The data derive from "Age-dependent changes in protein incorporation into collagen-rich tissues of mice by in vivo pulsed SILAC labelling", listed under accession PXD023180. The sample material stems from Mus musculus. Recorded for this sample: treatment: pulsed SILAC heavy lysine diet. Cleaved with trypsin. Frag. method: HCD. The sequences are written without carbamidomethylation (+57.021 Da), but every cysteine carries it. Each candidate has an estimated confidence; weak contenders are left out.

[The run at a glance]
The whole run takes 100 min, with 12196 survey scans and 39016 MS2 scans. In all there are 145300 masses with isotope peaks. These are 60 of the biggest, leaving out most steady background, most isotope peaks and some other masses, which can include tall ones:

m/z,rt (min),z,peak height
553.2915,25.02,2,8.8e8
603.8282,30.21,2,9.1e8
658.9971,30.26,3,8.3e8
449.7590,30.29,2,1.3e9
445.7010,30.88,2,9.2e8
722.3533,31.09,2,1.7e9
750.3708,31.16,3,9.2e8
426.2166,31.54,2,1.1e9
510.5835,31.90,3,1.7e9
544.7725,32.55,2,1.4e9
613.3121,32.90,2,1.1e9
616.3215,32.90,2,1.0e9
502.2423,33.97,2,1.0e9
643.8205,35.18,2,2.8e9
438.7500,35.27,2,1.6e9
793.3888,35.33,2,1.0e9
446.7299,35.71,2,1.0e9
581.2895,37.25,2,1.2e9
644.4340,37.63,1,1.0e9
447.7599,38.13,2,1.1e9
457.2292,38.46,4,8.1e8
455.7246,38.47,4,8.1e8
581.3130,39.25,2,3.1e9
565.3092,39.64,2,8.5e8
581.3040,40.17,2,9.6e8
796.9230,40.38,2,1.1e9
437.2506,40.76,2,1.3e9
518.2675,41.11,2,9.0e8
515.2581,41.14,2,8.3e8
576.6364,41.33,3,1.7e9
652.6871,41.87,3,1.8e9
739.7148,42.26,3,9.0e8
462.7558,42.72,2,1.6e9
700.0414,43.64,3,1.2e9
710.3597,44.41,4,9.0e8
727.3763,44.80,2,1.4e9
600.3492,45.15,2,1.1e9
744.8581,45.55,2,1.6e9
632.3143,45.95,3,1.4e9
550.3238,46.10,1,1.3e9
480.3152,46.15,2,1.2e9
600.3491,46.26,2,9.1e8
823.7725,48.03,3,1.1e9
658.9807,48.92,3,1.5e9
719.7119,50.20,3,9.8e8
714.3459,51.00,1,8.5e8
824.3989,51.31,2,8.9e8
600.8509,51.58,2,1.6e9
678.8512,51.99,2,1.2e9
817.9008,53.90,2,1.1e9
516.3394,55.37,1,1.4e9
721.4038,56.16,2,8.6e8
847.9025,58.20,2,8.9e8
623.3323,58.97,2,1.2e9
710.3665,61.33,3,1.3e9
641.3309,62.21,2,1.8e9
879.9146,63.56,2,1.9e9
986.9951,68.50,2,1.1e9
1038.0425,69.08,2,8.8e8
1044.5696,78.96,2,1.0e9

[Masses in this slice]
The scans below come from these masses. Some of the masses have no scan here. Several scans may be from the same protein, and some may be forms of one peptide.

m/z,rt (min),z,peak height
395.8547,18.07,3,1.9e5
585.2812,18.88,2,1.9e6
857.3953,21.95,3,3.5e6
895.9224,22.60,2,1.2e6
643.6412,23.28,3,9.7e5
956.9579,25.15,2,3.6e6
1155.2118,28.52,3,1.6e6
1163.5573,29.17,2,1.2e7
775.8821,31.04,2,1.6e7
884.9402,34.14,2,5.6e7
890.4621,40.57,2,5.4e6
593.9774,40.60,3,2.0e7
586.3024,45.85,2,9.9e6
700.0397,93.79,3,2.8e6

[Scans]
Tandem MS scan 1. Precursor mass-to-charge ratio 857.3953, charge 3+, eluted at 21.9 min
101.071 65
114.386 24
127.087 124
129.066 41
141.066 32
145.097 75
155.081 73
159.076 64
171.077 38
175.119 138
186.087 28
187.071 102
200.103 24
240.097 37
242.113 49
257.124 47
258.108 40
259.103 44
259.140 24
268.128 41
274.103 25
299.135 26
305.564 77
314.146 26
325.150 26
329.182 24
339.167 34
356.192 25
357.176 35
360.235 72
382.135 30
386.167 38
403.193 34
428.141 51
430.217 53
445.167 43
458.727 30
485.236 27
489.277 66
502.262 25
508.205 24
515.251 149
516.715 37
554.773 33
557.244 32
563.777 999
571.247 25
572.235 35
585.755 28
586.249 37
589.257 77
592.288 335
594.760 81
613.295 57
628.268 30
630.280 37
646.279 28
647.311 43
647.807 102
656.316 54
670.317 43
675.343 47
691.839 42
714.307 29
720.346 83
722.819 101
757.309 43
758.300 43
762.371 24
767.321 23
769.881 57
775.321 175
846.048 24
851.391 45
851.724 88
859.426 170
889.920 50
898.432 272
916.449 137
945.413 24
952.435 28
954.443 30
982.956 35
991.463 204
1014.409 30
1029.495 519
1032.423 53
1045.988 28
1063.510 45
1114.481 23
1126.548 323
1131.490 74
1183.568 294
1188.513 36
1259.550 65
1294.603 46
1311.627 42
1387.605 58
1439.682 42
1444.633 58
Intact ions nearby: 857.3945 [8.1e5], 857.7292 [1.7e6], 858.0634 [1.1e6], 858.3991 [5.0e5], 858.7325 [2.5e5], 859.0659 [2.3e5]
Sequence: none found

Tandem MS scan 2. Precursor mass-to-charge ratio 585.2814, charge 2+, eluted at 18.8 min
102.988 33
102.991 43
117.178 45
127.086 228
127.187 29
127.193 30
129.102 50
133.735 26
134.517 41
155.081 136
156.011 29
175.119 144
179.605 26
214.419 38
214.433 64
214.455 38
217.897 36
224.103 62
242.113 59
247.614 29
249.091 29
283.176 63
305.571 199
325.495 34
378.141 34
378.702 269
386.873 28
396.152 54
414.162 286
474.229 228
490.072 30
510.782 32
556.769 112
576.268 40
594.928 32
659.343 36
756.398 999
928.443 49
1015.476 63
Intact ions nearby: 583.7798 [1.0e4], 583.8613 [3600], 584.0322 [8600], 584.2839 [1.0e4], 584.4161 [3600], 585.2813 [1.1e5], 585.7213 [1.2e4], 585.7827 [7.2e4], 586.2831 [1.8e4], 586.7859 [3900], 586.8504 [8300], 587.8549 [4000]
Sequence: GPSGDPGKP[Oxidation]GER [0.70]
From: Collagen alpha-2(I) chain (Col1a2, Q01149), if the peptide is right
Fragment annotation: 175.119 -> y1 +R; 474.229 -> y4 +P[Oxidation]GE; 659.343 -> y6 +GK; 756.398 -> y7 +P; 378.702 -> y7++; 928.443 -> y9 +GD; 1015.476 -> y10 +S; 556.769 -> y11++ +P; 155.081 -> b2 +GP; 242.113 -> b3 +S; 414.162 -> b5 +GD; 224.103 -> b3-H2O; 396.152 -> b5-H2O; 127.086 -> a2; 576.268 -> p-H2O++; 283.176 -> PGK internal

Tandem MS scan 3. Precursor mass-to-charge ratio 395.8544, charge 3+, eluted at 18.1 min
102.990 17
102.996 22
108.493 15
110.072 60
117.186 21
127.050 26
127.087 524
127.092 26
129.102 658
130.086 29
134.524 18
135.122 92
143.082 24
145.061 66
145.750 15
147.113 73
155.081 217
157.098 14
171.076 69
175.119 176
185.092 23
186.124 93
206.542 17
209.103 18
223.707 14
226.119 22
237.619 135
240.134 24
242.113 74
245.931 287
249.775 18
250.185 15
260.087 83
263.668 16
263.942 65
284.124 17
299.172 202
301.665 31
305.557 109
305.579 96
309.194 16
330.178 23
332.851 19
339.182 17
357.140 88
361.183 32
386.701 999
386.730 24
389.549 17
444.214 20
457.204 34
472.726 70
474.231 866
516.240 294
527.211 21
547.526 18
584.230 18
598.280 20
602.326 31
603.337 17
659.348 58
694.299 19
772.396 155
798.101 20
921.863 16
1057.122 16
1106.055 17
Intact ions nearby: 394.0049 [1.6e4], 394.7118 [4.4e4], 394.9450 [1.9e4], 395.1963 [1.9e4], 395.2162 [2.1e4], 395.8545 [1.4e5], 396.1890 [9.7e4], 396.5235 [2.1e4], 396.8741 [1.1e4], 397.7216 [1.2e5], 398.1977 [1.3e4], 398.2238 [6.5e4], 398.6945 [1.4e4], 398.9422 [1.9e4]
Sequence: GPSGDP[Oxidation]GKP[Oxidation]GER [0.90]
From: Collagen alpha-2(I) chain (Col1a2, Q01149)
Fragment annotation: 175.119 -> y1 +R; 361.183 -> y3 +GE; 474.231 -> y4 +P[Oxidation]; 237.619 -> y4++; 602.326 -> y5 +K; 301.665 -> y5++; 659.348 -> y6 +G; 330.178 -> y6++; 772.396 -> y7 +P[Oxidation]; 386.701 -> y7++; 444.214 -> y8++ +D; 472.726 -> y9++ +G; 516.240 -> y10++ +S; 155.081 -> b2 +GP; 242.113 -> b3 +S; 527.211 -> b6 +GDP[Oxidation]; 584.230 -> b7 +G; 457.204 -> y4-NH3; 127.087 -> a2; 127.050 -> SG-H2O internal; 143.082 -> P[Oxidation]G-CO internal; 145.061 -> SG internal; 157.098 -> PS-CO internal; 171.076 -> P[Oxidation]G internal; 185.092 -> PS internal; 186.124 -> GK internal; 260.087 -> SGD internal; 299.172 -> P[Oxidation]GK internal; 357.140 -> PSGD internal; 598.280 -> P[Oxidation]GKP[Oxidation]GE internal

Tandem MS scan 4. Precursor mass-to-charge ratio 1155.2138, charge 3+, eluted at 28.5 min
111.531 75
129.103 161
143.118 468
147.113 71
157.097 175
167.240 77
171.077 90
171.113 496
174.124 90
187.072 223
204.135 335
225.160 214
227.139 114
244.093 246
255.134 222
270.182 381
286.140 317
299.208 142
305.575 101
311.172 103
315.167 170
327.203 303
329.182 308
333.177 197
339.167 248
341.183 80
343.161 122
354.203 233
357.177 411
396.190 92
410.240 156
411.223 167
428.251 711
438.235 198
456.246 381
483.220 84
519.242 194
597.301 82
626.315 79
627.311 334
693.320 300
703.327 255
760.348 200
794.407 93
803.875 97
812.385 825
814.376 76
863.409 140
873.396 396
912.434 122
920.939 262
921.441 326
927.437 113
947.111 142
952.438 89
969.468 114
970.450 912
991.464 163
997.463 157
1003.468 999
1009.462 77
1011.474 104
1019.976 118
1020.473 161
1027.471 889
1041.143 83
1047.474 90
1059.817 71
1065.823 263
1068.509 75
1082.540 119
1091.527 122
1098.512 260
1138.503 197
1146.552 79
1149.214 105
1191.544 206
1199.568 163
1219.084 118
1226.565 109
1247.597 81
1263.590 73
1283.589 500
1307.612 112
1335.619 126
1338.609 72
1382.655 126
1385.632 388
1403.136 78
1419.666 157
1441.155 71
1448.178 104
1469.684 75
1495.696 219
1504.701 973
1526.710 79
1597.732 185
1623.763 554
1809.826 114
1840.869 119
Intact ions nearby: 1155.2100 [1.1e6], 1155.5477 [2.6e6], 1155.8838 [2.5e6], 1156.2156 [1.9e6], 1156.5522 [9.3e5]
Sequence: GLVGEP[Oxidation]GP[Oxidation]AGSKGESGNKGEPGSVGAQGPP[Oxidation]GPSGEEGK [0.25]
From: Collagen alpha-2(I) chain (Col1a2, Q01149), if the peptide is right
Fragment annotation: 147.113 -> y1 +K; 204.135 -> y2 +G; 333.177 -> y3 +E; 519.242 -> y5 +GE; 703.327 -> y7 +PS; 760.348 -> y8 +G; 873.396 -> y9 +P[Oxidation]; 970.450 -> y10 +P; 1027.471 -> y11 +G; 1226.565 -> y13 +AQ; 1283.589 -> y14 +G; 1382.655 -> y15 +V; 1469.684 -> y16 +S; 1623.763 -> y18 +PG; 812.385 -> y18++; 1809.826 -> y20 +GE; 1098.512 -> y24++; 1191.544 -> y26++ +GE; 1419.666 -> y31++; 1448.178 -> y32++ +G; 1504.701 -> y33++ +P[Oxidation]; 1597.732 -> y35++ +GE; 171.113 -> b2 +GL; 270.182 -> b3 +V; 327.203 -> b4 +G; 456.246 -> b5 +E; 626.315 -> b7 +P[Oxidation]G; 1082.540 -> b12; 1526.710 -> b17; 1840.869 -> b20 +KGE; 920.939 -> b20++; 969.468 -> b21++ +P; 1219.084 -> b27++; 1247.597 -> b28++ +G; 129.103 -> y1-H2O; 315.167 -> y3-H2O; 343.161 -> y7-H2O++; 952.438 -> y10-H2O; 1009.462 -> y11-H2O; 1138.503 -> y12-NH3; 803.875 -> y18-NH3++; 1495.696 -> y33-H2O++; 438.235 -> b5-H2O; 1338.609 -> b15-NH3; 1146.552 -> b26-NH3++; 143.118 -> a2; 299.208 -> a4; 428.251 -> a5; 1149.214 -> p-H2O+++; 157.097 -> VG internal; 171.077 -> P[Oxidation]G internal; 187.072 -> GE internal; 286.140 -> VGE internal; 341.183 -> PGSV internal; 396.190 -> QGPP[Oxidation] internal; 921.441 -> b20++ isotope

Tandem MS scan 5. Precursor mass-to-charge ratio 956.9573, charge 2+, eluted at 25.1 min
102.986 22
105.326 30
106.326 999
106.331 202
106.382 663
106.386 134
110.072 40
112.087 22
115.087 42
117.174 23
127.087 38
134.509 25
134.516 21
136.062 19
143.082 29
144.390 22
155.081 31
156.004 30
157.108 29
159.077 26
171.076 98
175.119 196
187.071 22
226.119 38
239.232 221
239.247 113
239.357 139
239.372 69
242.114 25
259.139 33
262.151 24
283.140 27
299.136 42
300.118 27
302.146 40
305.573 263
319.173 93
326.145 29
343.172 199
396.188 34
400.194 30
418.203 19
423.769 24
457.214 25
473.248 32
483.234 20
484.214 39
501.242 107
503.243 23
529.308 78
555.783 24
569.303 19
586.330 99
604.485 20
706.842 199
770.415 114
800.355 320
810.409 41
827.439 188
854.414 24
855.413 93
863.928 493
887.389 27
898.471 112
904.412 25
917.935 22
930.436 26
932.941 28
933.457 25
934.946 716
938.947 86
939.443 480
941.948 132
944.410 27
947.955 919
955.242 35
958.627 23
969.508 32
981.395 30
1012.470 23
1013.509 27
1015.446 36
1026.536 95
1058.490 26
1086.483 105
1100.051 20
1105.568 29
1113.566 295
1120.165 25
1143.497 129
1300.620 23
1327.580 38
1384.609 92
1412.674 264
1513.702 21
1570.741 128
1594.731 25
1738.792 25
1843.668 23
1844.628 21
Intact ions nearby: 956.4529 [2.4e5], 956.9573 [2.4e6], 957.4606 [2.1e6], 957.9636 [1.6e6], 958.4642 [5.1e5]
Sequence: GERGTP[Oxidation]GESGAAGPSGPIGSR [0.70]
From: Collagen alpha-2(I) chain (Col1a2, Q01149), if the peptide is right
Fragment annotation: 175.119 -> y1 +R; 262.151 -> y2 +S; 319.173 -> y3 +G; 529.308 -> y5 +PI; 586.330 -> y6 +G; 770.415 -> y8 +PS; 827.439 -> y9 +G; 898.471 -> y10 +A; 969.508 -> y11 +A; 1026.536 -> y12 +G; 1113.566 -> y13 +S; 1412.674 -> y16 +P[Oxidation]GE; 706.842 -> y16++; 1570.741 -> y18 +GT; 863.928 -> y19++ +R; 187.071 -> b2 +GE; 343.172 -> b3 +R; 400.194 -> b4 +G; 501.242 -> b5 +T; 800.355 -> b8 +P[Oxidation]GE; 887.389 -> b9 +S; 944.410 -> b10 +G; 1015.446 -> b11 +A; 1086.483 -> b12 +A; 1143.497 -> b13 +G; 1327.580 -> b15 +PS; 1384.609 -> b16 +G; 1594.731 -> b18 +PI; 1738.792 -> b20 +GS; 157.108 -> y1-H2O; 302.146 -> y3-NH3; 569.303 -> y6-NH3; 810.409 -> y9-NH3; 855.413 -> y19-NH3++; 326.145 -> b3-NH3; 483.234 -> b5-H2O; 484.214 -> b5-NH3; 159.077 -> a2; 473.248 -> a5; 1058.490 -> a12; 947.955 -> p-H2O++; 115.087 -> AA-CO internal; 127.087 -> GP-CO internal; 143.082 -> AA internal; 155.081 -> GP internal; 171.076 -> P[Oxidation]G internal; 226.119 -> AGP internal; 242.114 -> GPS internal; 299.136 -> GPSG internal; 300.118 -> P[Oxidation]GE internal; 112.087 -> imm R-NH3

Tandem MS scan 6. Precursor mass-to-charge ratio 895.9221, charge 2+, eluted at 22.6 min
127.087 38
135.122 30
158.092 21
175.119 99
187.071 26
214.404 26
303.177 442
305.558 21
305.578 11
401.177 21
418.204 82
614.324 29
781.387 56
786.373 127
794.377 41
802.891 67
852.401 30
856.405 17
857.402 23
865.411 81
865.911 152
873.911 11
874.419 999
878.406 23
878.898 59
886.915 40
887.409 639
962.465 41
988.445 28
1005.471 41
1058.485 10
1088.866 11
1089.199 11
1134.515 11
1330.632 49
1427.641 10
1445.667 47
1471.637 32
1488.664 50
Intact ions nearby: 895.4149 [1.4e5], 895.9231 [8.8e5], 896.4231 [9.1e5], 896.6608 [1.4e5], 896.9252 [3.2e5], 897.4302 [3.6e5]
Sequence: GETGLRGDTGNTGR[Deamidated]DGAR [0.40]
From: Collagen alpha-2(I) chain (Col1a2, Q01149), if the peptide is right
Fragment annotation: 175.119 -> y1 +R; 303.177 -> y3 +GA; 418.204 -> y4 +D; 1005.471 -> y10; 802.891 -> y16++; 187.071 -> b2 +GE; 614.324 -> b6; 786.373 -> b8 +GD; 1058.485 -> b11 +TGN; 1488.664 -> b15; 158.092 -> y1-NH3; 401.177 -> y4-NH3; 988.445 -> y10-NH3; 794.377 -> y16-NH3++; 1471.637 -> b15-NH3; 886.915 -> p-H2O++

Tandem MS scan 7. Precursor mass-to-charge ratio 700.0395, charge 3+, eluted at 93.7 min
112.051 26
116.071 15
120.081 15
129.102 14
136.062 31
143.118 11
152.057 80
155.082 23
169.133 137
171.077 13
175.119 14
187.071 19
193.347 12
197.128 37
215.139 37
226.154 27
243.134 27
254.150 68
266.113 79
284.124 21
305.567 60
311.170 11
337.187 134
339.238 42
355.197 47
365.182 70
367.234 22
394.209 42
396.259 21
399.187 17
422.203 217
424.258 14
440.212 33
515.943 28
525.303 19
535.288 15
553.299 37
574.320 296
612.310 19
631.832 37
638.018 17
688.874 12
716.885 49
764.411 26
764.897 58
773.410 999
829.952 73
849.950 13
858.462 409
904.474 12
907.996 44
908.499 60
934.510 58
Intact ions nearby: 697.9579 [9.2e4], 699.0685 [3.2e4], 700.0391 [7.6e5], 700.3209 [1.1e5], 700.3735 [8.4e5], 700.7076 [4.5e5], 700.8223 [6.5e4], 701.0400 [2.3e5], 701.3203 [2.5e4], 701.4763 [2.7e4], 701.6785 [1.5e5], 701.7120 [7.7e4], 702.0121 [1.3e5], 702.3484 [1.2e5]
Sequence: EGPVGLP[Oxidation]GIDGRP[Oxidation]GPIGPAGPR [0.60] / EGPVGLP[Oxidation]GIDGRPGPIGP[Oxidation]AGPR [0.05]
From: Collagen alpha-2(I) chain (Col1a2, Q01149), if the peptide is right
Fragment annotation, assuming the first: 175.119 -> y1 +R; 934.510 -> y10; 574.320 -> y12++ +GR; 631.832 -> y13++ +D; 716.885 -> y15++ +GI; 773.410 -> y16++ +P[Oxidation]; 829.952 -> y17++ +L; 858.462 -> y18++ +G; 907.996 -> y19++ +V; 638.018 -> y20+++ +P; 187.071 -> b2 +EG; 284.124 -> b3 +P; 440.212 -> b5 +VG; 553.299 -> b6 +L; 849.950 -> b18++; 764.411 -> y16-H2O++; 764.897 -> y16-NH3++; 266.113 -> b3-H2O; 365.182 -> b4-H2O; 422.203 -> b5-H2O; 535.288 -> b6-H2O; 525.303 -> a6; 155.082 -> GP internal; 169.133 -> PV-CO internal; 171.077 -> P[Oxidation]G internal; 197.128 -> PV internal; 254.150 -> GPV internal; 311.170 -> GPVG internal; 367.234 -> PVGL internal; 399.187 -> P[Oxidation]GID internal; 612.310 -> P[Oxidation]GIDGR internal; 908.499 -> y19++ isotope

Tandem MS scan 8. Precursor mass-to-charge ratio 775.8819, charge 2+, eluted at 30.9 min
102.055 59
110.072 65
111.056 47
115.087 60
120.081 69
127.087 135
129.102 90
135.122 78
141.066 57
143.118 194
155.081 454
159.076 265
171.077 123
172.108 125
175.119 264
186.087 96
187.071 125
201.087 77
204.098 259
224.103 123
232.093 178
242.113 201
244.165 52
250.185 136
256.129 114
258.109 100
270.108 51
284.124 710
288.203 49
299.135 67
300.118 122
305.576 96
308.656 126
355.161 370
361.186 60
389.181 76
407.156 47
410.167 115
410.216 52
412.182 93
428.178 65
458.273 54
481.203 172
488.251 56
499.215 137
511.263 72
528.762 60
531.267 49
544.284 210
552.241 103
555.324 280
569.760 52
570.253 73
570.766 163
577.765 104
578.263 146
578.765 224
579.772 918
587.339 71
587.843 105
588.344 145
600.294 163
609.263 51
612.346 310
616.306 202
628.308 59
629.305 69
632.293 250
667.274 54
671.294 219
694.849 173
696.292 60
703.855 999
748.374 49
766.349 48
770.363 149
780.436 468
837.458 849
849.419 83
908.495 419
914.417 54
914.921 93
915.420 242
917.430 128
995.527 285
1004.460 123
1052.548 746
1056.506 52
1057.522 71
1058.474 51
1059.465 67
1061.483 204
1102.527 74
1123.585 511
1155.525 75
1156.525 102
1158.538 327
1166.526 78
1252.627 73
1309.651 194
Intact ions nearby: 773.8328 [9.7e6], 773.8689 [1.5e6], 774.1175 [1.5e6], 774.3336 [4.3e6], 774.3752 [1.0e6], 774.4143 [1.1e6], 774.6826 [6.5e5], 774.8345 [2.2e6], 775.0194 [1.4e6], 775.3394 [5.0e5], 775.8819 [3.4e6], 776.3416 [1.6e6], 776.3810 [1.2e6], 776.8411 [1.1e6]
Sequence: GSPGEAGSAGPAGPP[Oxidation]GLR [0.70]
From: Collagen alpha-2(I) chain (Col1a2, Q01149), if the peptide is right
Fragment annotation: 175.119 -> y1 +R; 288.203 -> y2 +L; 458.273 -> y4 +P[Oxidation]G; 555.324 -> y5 +P; 612.346 -> y6 +G; 780.436 -> y8 +PA; 837.458 -> y9 +G; 908.495 -> y10 +A; 995.527 -> y11 +S; 1052.548 -> y12 +G; 1123.585 -> y13 +A; 1252.627 -> y14 +E; 1309.651 -> y15 +G; 703.855 -> y16++ +P; 242.113 -> b3 +GSP; 299.135 -> b4 +G; 428.178 -> b5 +E; 499.215 -> b6 +A; 694.849 -> y16-H2O++; 224.103 -> b3-H2O; 410.167 -> b5-H2O; 481.203 -> b6-H2O; 696.292 -> b9-H2O; 258.109 -> GEA internal; 284.124 -> PGE internal; 355.161 -> PGEA internal; 412.182 -> PGEAG internal; 102.055 -> imm E

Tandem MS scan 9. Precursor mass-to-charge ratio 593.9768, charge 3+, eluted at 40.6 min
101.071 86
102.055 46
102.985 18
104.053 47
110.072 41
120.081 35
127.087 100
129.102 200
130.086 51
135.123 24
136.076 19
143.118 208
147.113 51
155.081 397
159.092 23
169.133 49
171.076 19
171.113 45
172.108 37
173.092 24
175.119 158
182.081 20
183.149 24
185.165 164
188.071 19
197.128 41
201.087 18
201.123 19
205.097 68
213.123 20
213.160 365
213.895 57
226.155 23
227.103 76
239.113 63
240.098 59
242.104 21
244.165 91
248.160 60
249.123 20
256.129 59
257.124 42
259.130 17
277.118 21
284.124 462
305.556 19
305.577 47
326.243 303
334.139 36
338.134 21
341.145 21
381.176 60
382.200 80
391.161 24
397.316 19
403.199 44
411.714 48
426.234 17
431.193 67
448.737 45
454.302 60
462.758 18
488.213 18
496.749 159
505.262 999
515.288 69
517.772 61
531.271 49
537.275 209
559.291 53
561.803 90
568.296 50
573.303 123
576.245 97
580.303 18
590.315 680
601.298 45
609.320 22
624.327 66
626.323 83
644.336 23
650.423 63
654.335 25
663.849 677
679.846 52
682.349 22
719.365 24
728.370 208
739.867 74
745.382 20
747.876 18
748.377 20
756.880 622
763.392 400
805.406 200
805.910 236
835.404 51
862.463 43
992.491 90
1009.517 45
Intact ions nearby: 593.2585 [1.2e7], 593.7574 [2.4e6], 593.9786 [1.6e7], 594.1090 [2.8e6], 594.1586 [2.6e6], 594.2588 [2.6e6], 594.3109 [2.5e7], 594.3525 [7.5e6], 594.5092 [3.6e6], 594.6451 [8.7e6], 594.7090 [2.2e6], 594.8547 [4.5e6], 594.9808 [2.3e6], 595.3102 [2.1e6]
Sequence: GLPGEFGLP[Oxidation]GPAGPRGER [0.90]
From: Collagen alpha-2(I) chain (Col1a2, Q01149)
Fragment annotation: 175.119 -> y1 +R; 448.737 -> y9++; 1009.517 -> y10 +P[Oxidation]; 505.262 -> y10++; 561.803 -> y11++ +L; 590.315 -> y12++ +G; 663.849 -> y13++ +F; 728.370 -> y14++ +E; 756.880 -> y15++ +G; 805.406 -> y16++ +P; 537.275 -> y16+++; 171.113 -> b2 +GL; 601.298 -> b6; 654.335 -> y6-NH3; 411.714 -> y8-NH3++; 992.491 -> y10-NH3; 496.749 -> y10-NH3++; 719.365 -> y14-H2O++; 747.876 -> y15-H2O++; 143.118 -> a2; 573.303 -> a6; 127.087 -> PG-CO internal; 155.081 -> PG internal; 171.076 -> P[Oxidation]G internal; 205.097 -> FG internal; 249.123 -> EF-CO internal; 277.118 -> EF internal; 284.124 -> PGE internal; 334.139 -> GEF internal; 391.161 -> GEFG internal; 431.193 -> PGEF internal; 488.213 -> PGEFG internal; 102.055 -> imm E; 120.081 -> imm F; 748.377 -> y15-H2O++ isotope; 805.910 -> y16++ isotope

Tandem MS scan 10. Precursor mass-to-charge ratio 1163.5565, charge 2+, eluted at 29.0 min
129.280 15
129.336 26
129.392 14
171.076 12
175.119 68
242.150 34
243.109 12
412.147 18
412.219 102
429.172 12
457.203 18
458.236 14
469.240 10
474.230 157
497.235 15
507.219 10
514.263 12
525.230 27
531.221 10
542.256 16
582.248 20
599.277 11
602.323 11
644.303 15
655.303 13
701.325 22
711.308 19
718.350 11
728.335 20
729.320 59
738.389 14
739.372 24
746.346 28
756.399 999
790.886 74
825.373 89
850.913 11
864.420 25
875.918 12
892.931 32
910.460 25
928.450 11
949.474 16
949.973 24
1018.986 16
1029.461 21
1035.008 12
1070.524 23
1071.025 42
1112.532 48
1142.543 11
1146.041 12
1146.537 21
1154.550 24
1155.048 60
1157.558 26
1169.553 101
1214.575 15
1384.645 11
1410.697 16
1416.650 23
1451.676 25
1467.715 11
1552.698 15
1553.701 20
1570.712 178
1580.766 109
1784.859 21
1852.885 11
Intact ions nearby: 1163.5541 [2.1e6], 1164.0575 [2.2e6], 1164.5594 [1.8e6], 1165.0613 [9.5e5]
Against scan 3, this peptide measures about 1140.56 Da heavier. Recurring here: that scan's y1, y4 and y5.
Sequence: GEAGNIGFP[Oxidation]GP[Oxidation]KGPSGDPGKP[Oxidation]GER [0.75]
From: Collagen alpha-2(I) chain (Col1a2, Q01149), if the peptide is right
Fragment annotation: 175.119 -> y1 +R; 474.230 -> y4 +P[Oxidation]GE; 602.323 -> y5 +K; 756.399 -> y7 +PG; 928.450 -> y9 +GD; 1112.532 -> y11 +PS; 1169.553 -> y12 +G; 1410.697 -> y14 +P[Oxidation]K; 1467.715 -> y15 +G; 1580.766 -> y16 +P[Oxidation]; 790.886 -> y16++; 864.420 -> y17++ +F; 1784.859 -> y18 +G; 892.931 -> y18++; 949.474 -> y19++ +I; 1035.008 -> y21++ +GN; 1070.524 -> y22++ +A; 429.172 -> b5; 542.256 -> b6 +I; 599.277 -> b7 +G; 746.346 -> b8 +F; 1029.461 -> b11 +P[Oxidation]GP[Oxidation]; 1157.558 -> b12 +K; 1214.575 -> b13 +G; 1570.712 -> b17; 1852.885 -> b20 +PGK; 457.203 -> y4-NH3; 738.389 -> y7-H2O; 739.372 -> y7-NH3; 412.147 -> b5-NH3; 525.230 -> b6-NH3; 582.248 -> b7-NH3; 729.320 -> b8-NH3; 1552.698 -> b17-H2O; 825.373 -> b18-H2O++; 514.263 -> a6; 718.350 -> a8; 1154.550 -> p-H2O++; 1155.048 -> p-NH3++; 171.076 -> P[Oxidation]G internal; 242.150 -> P[Oxidation]K internal; 243.109 -> AGN internal; 412.219 -> P[Oxidation]GP[Oxidation]K internal; 469.240 -> P[Oxidation]GP[Oxidation]KG internal; 949.973 -> y19++ isotope; 1071.025 -> y22++ isotope; 1553.701 -> b17-H2O isotope

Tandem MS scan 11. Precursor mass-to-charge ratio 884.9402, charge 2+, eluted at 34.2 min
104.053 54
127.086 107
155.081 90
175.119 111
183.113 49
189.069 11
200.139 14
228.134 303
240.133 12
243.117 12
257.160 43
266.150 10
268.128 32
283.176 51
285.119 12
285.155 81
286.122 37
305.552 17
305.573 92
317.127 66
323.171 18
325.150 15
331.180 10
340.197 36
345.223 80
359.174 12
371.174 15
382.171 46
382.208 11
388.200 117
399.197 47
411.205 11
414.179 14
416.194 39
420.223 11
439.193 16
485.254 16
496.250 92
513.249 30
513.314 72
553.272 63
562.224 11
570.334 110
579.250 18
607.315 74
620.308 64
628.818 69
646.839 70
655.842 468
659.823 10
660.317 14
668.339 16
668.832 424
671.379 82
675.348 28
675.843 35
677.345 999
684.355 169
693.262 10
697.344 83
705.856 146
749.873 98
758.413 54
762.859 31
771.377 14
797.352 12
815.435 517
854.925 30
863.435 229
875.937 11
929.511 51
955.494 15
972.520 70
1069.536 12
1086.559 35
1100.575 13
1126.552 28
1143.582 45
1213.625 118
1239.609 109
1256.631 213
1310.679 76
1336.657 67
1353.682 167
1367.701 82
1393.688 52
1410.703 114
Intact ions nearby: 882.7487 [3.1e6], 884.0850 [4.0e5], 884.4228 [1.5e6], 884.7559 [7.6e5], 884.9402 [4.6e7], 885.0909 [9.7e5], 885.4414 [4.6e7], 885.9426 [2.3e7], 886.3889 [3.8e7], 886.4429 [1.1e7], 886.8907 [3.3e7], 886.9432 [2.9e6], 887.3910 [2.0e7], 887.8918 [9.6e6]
Sequence: AGVMGPP[Oxidation]GNR[Deamidated]GSTGPAGIR [0.90]
From: Collagen alpha-2(I) chain (Col1a2, Q01149)
Fragment annotation: 175.119 -> y1 +R; 345.223 -> y3 +GI; 513.314 -> y5 +PA; 570.334 -> y6 +G; 671.379 -> y7 +T; 758.413 -> y8 +S; 815.435 -> y9 +G; 972.520 -> y10 +R[Deamidated]; 1086.559 -> y11 +N; 1143.582 -> y12 +G; 1256.631 -> y13 +P[Oxidation]; 628.818 -> y13++; 1353.682 -> y14 +P; 677.345 -> y14++; 1410.703 -> y15 +G; 705.856 -> y15++; 771.377 -> y16++ +M; 228.134 -> b3 +AGV; 359.174 -> b4 +M; 416.194 -> b5 +G; 513.249 -> b6 +P; 797.352 -> b9 +P[Oxidation]GN; 955.494 -> y10-NH3; 1069.536 -> y11-NH3; 1126.552 -> y12-NH3; 1239.609 -> y13-NH3; 620.308 -> y13-NH3++; 1336.657 -> y14-NH3; 668.339 -> y14-H2O++; 668.832 -> y14-NH3++; 1393.688 -> y15-NH3; 697.344 -> y15-NH3++; 762.859 -> y16-NH3++; 200.139 -> a3; 331.180 -> a4; 388.200 -> a5; 485.254 -> a6; 875.937 -> p-H2O++; 127.086 -> GP-CO internal; 155.081 -> GP internal; 189.069 -> MG internal; 268.128 -> GPP[Oxidation] internal; 285.119 -> P[Oxidation]GN internal; 286.122 -> MGP internal; 325.150 -> GPP[Oxidation]G internal; 382.171 -> PP[Oxidation]GN internal; 104.053 -> imm M

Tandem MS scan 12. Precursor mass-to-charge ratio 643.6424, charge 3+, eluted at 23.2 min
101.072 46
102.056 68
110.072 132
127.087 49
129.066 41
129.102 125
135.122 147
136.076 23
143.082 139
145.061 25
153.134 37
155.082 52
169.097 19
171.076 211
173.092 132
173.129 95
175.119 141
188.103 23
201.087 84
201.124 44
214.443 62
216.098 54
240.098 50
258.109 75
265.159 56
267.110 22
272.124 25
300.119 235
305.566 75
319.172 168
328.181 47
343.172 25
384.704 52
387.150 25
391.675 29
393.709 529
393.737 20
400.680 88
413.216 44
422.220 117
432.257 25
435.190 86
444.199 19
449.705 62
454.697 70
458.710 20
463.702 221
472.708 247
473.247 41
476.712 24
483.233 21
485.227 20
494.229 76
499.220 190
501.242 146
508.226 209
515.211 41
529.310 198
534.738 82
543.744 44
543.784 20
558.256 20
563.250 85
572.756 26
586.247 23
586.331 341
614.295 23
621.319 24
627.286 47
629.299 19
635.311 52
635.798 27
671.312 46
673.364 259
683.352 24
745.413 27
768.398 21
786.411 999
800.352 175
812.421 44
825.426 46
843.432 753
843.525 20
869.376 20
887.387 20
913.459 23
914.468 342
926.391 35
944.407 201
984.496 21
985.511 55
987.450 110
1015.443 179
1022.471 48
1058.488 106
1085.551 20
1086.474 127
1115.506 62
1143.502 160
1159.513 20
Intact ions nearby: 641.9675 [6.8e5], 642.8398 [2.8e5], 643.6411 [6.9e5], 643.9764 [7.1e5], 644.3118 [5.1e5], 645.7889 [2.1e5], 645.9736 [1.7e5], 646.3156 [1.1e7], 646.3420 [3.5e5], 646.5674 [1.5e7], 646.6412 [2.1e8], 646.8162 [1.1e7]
Sequence: GERGTP[Oxidation]GESGAAGP[Oxidation]SGPIGSR [0.90]
From: Collagen alpha-2(I) chain (Col1a2, Q01149)
Fragment annotation: 175.119 -> y1 +R; 319.172 -> y3 +GS; 432.257 -> y4 +I; 529.310 -> y5 +P; 265.159 -> y5++; 586.331 -> y6 +G; 673.364 -> y7 +S; 786.411 -> y8 +P[Oxidation]; 393.709 -> y8++; 843.432 -> y9 +G; 422.220 -> y9++; 914.468 -> y10 +A; 985.511 -> y11 +A; 343.172 -> b3 +GER; 501.242 -> b5 +GT; 614.295 -> b6 +P[Oxidation]; 671.312 -> b7 +G; 800.352 -> b8 +E; 400.680 -> b8++; 887.387 -> b9 +S; 444.199 -> b9++; 944.407 -> b10 +G; 472.708 -> b10++; 1015.443 -> b11 +A; 508.226 -> b11++; 1086.474 -> b12 +A; 543.744 -> b12++; 1143.502 -> b13 +G; 328.181 -> y7-H2O++; 768.398 -> y8-H2O; 384.704 -> y8-H2O++; 825.426 -> y9-H2O; 413.216 -> y9-H2O++; 483.233 -> b5-H2O; 391.675 -> b8-H2O++; 869.376 -> b9-H2O; 435.190 -> b9-H2O++; 926.391 -> b10-H2O; 463.702 -> b10-H2O++; 499.220 -> b11-H2O++; 534.738 -> b12-H2O++; 563.250 -> b13-H2O++; 473.247 -> a5; 987.450 -> a11; 1058.488 -> a12; 1115.506 -> a13; 101.072 -> GA-CO internal; 127.087 -> GP-CO internal; 129.066 -> GA internal; 143.082 -> AA internal; 145.061 -> SG internal; 155.082 -> GP internal; 171.076 -> P[Oxidation]G internal; 173.092 -> P[Oxidation]S-CO internal; 201.087 -> P[Oxidation]S internal; 216.098 -> SGA internal; 240.098 -> GP[Oxidation]S-H2O internal; 258.109 -> GP[Oxidation]S internal; 272.124 -> GTP[Oxidation] internal; 300.119 -> P[Oxidation]GE internal; 387.150 -> P[Oxidation]GES internal; 515.211 -> P[Oxidation]GESGA internal; 102.056 -> imm E

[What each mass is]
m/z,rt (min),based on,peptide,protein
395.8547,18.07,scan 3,GPSGDP[Oxidation]GKP[Oxidation]GER,Col1a2
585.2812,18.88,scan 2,GPSGDPGKP[Oxidation]GER (uncertain),"Col1a2, if the peptide is right"
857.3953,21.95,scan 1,unknown,-
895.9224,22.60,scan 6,GETGLRGDTGNTGR[Deamidated]DGAR (only a guess),"Col1a2, if the peptide is right"
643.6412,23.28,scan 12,GERGTP[Oxidation]GESGAAGP[Oxidation]SGPIGSR,Col1a2
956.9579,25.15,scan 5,GERGTP[Oxidation]GESGAAGPSGPIGSR (uncertain),"Col1a2, if the peptide is right"
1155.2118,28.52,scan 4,GLVGEP[Oxidation]GP[Oxidation]AGSKGESGNKGEPGSVGAQGPP[Oxidation]GPSGEEGK (only a guess),"Col1a2, if the peptide is right"
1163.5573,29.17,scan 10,GEAGNIGFP[Oxidation]GP[Oxidation]KGPSGDPGKP[Oxidation]GER (uncertain),"Col1a2, if the peptide is right"
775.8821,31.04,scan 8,GSPGEAGSAGPAGPP[Oxidation]GLR (uncertain),"Col1a2, if the peptide is right"
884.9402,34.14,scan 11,AGVMGPP[Oxidation]GNR[Deamidated]GSTGPAGIR,Col1a2
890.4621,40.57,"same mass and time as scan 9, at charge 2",GLPGEFGLP[Oxidation]GPAGPRGER,Col1a2
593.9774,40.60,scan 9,GLPGEFGLP[Oxidation]GPAGPRGER,Col1a2
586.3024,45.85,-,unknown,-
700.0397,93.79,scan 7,EGPVGLP[Oxidation]GIDGRP[Oxidation]GPIGPAGPR (uncertain),"Col1a2, if the peptide is right"

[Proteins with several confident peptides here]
- Scans 3, 9, 11 and 12: 4 peptides of Collagen alpha-2(I) chain (Col1a2, Q01149). These scans cover residues 420-438, 505-516 and 580-615 of its 1372 residues. Scans 2, 4, 5, 6, 7, 8 and 10 may belong here too.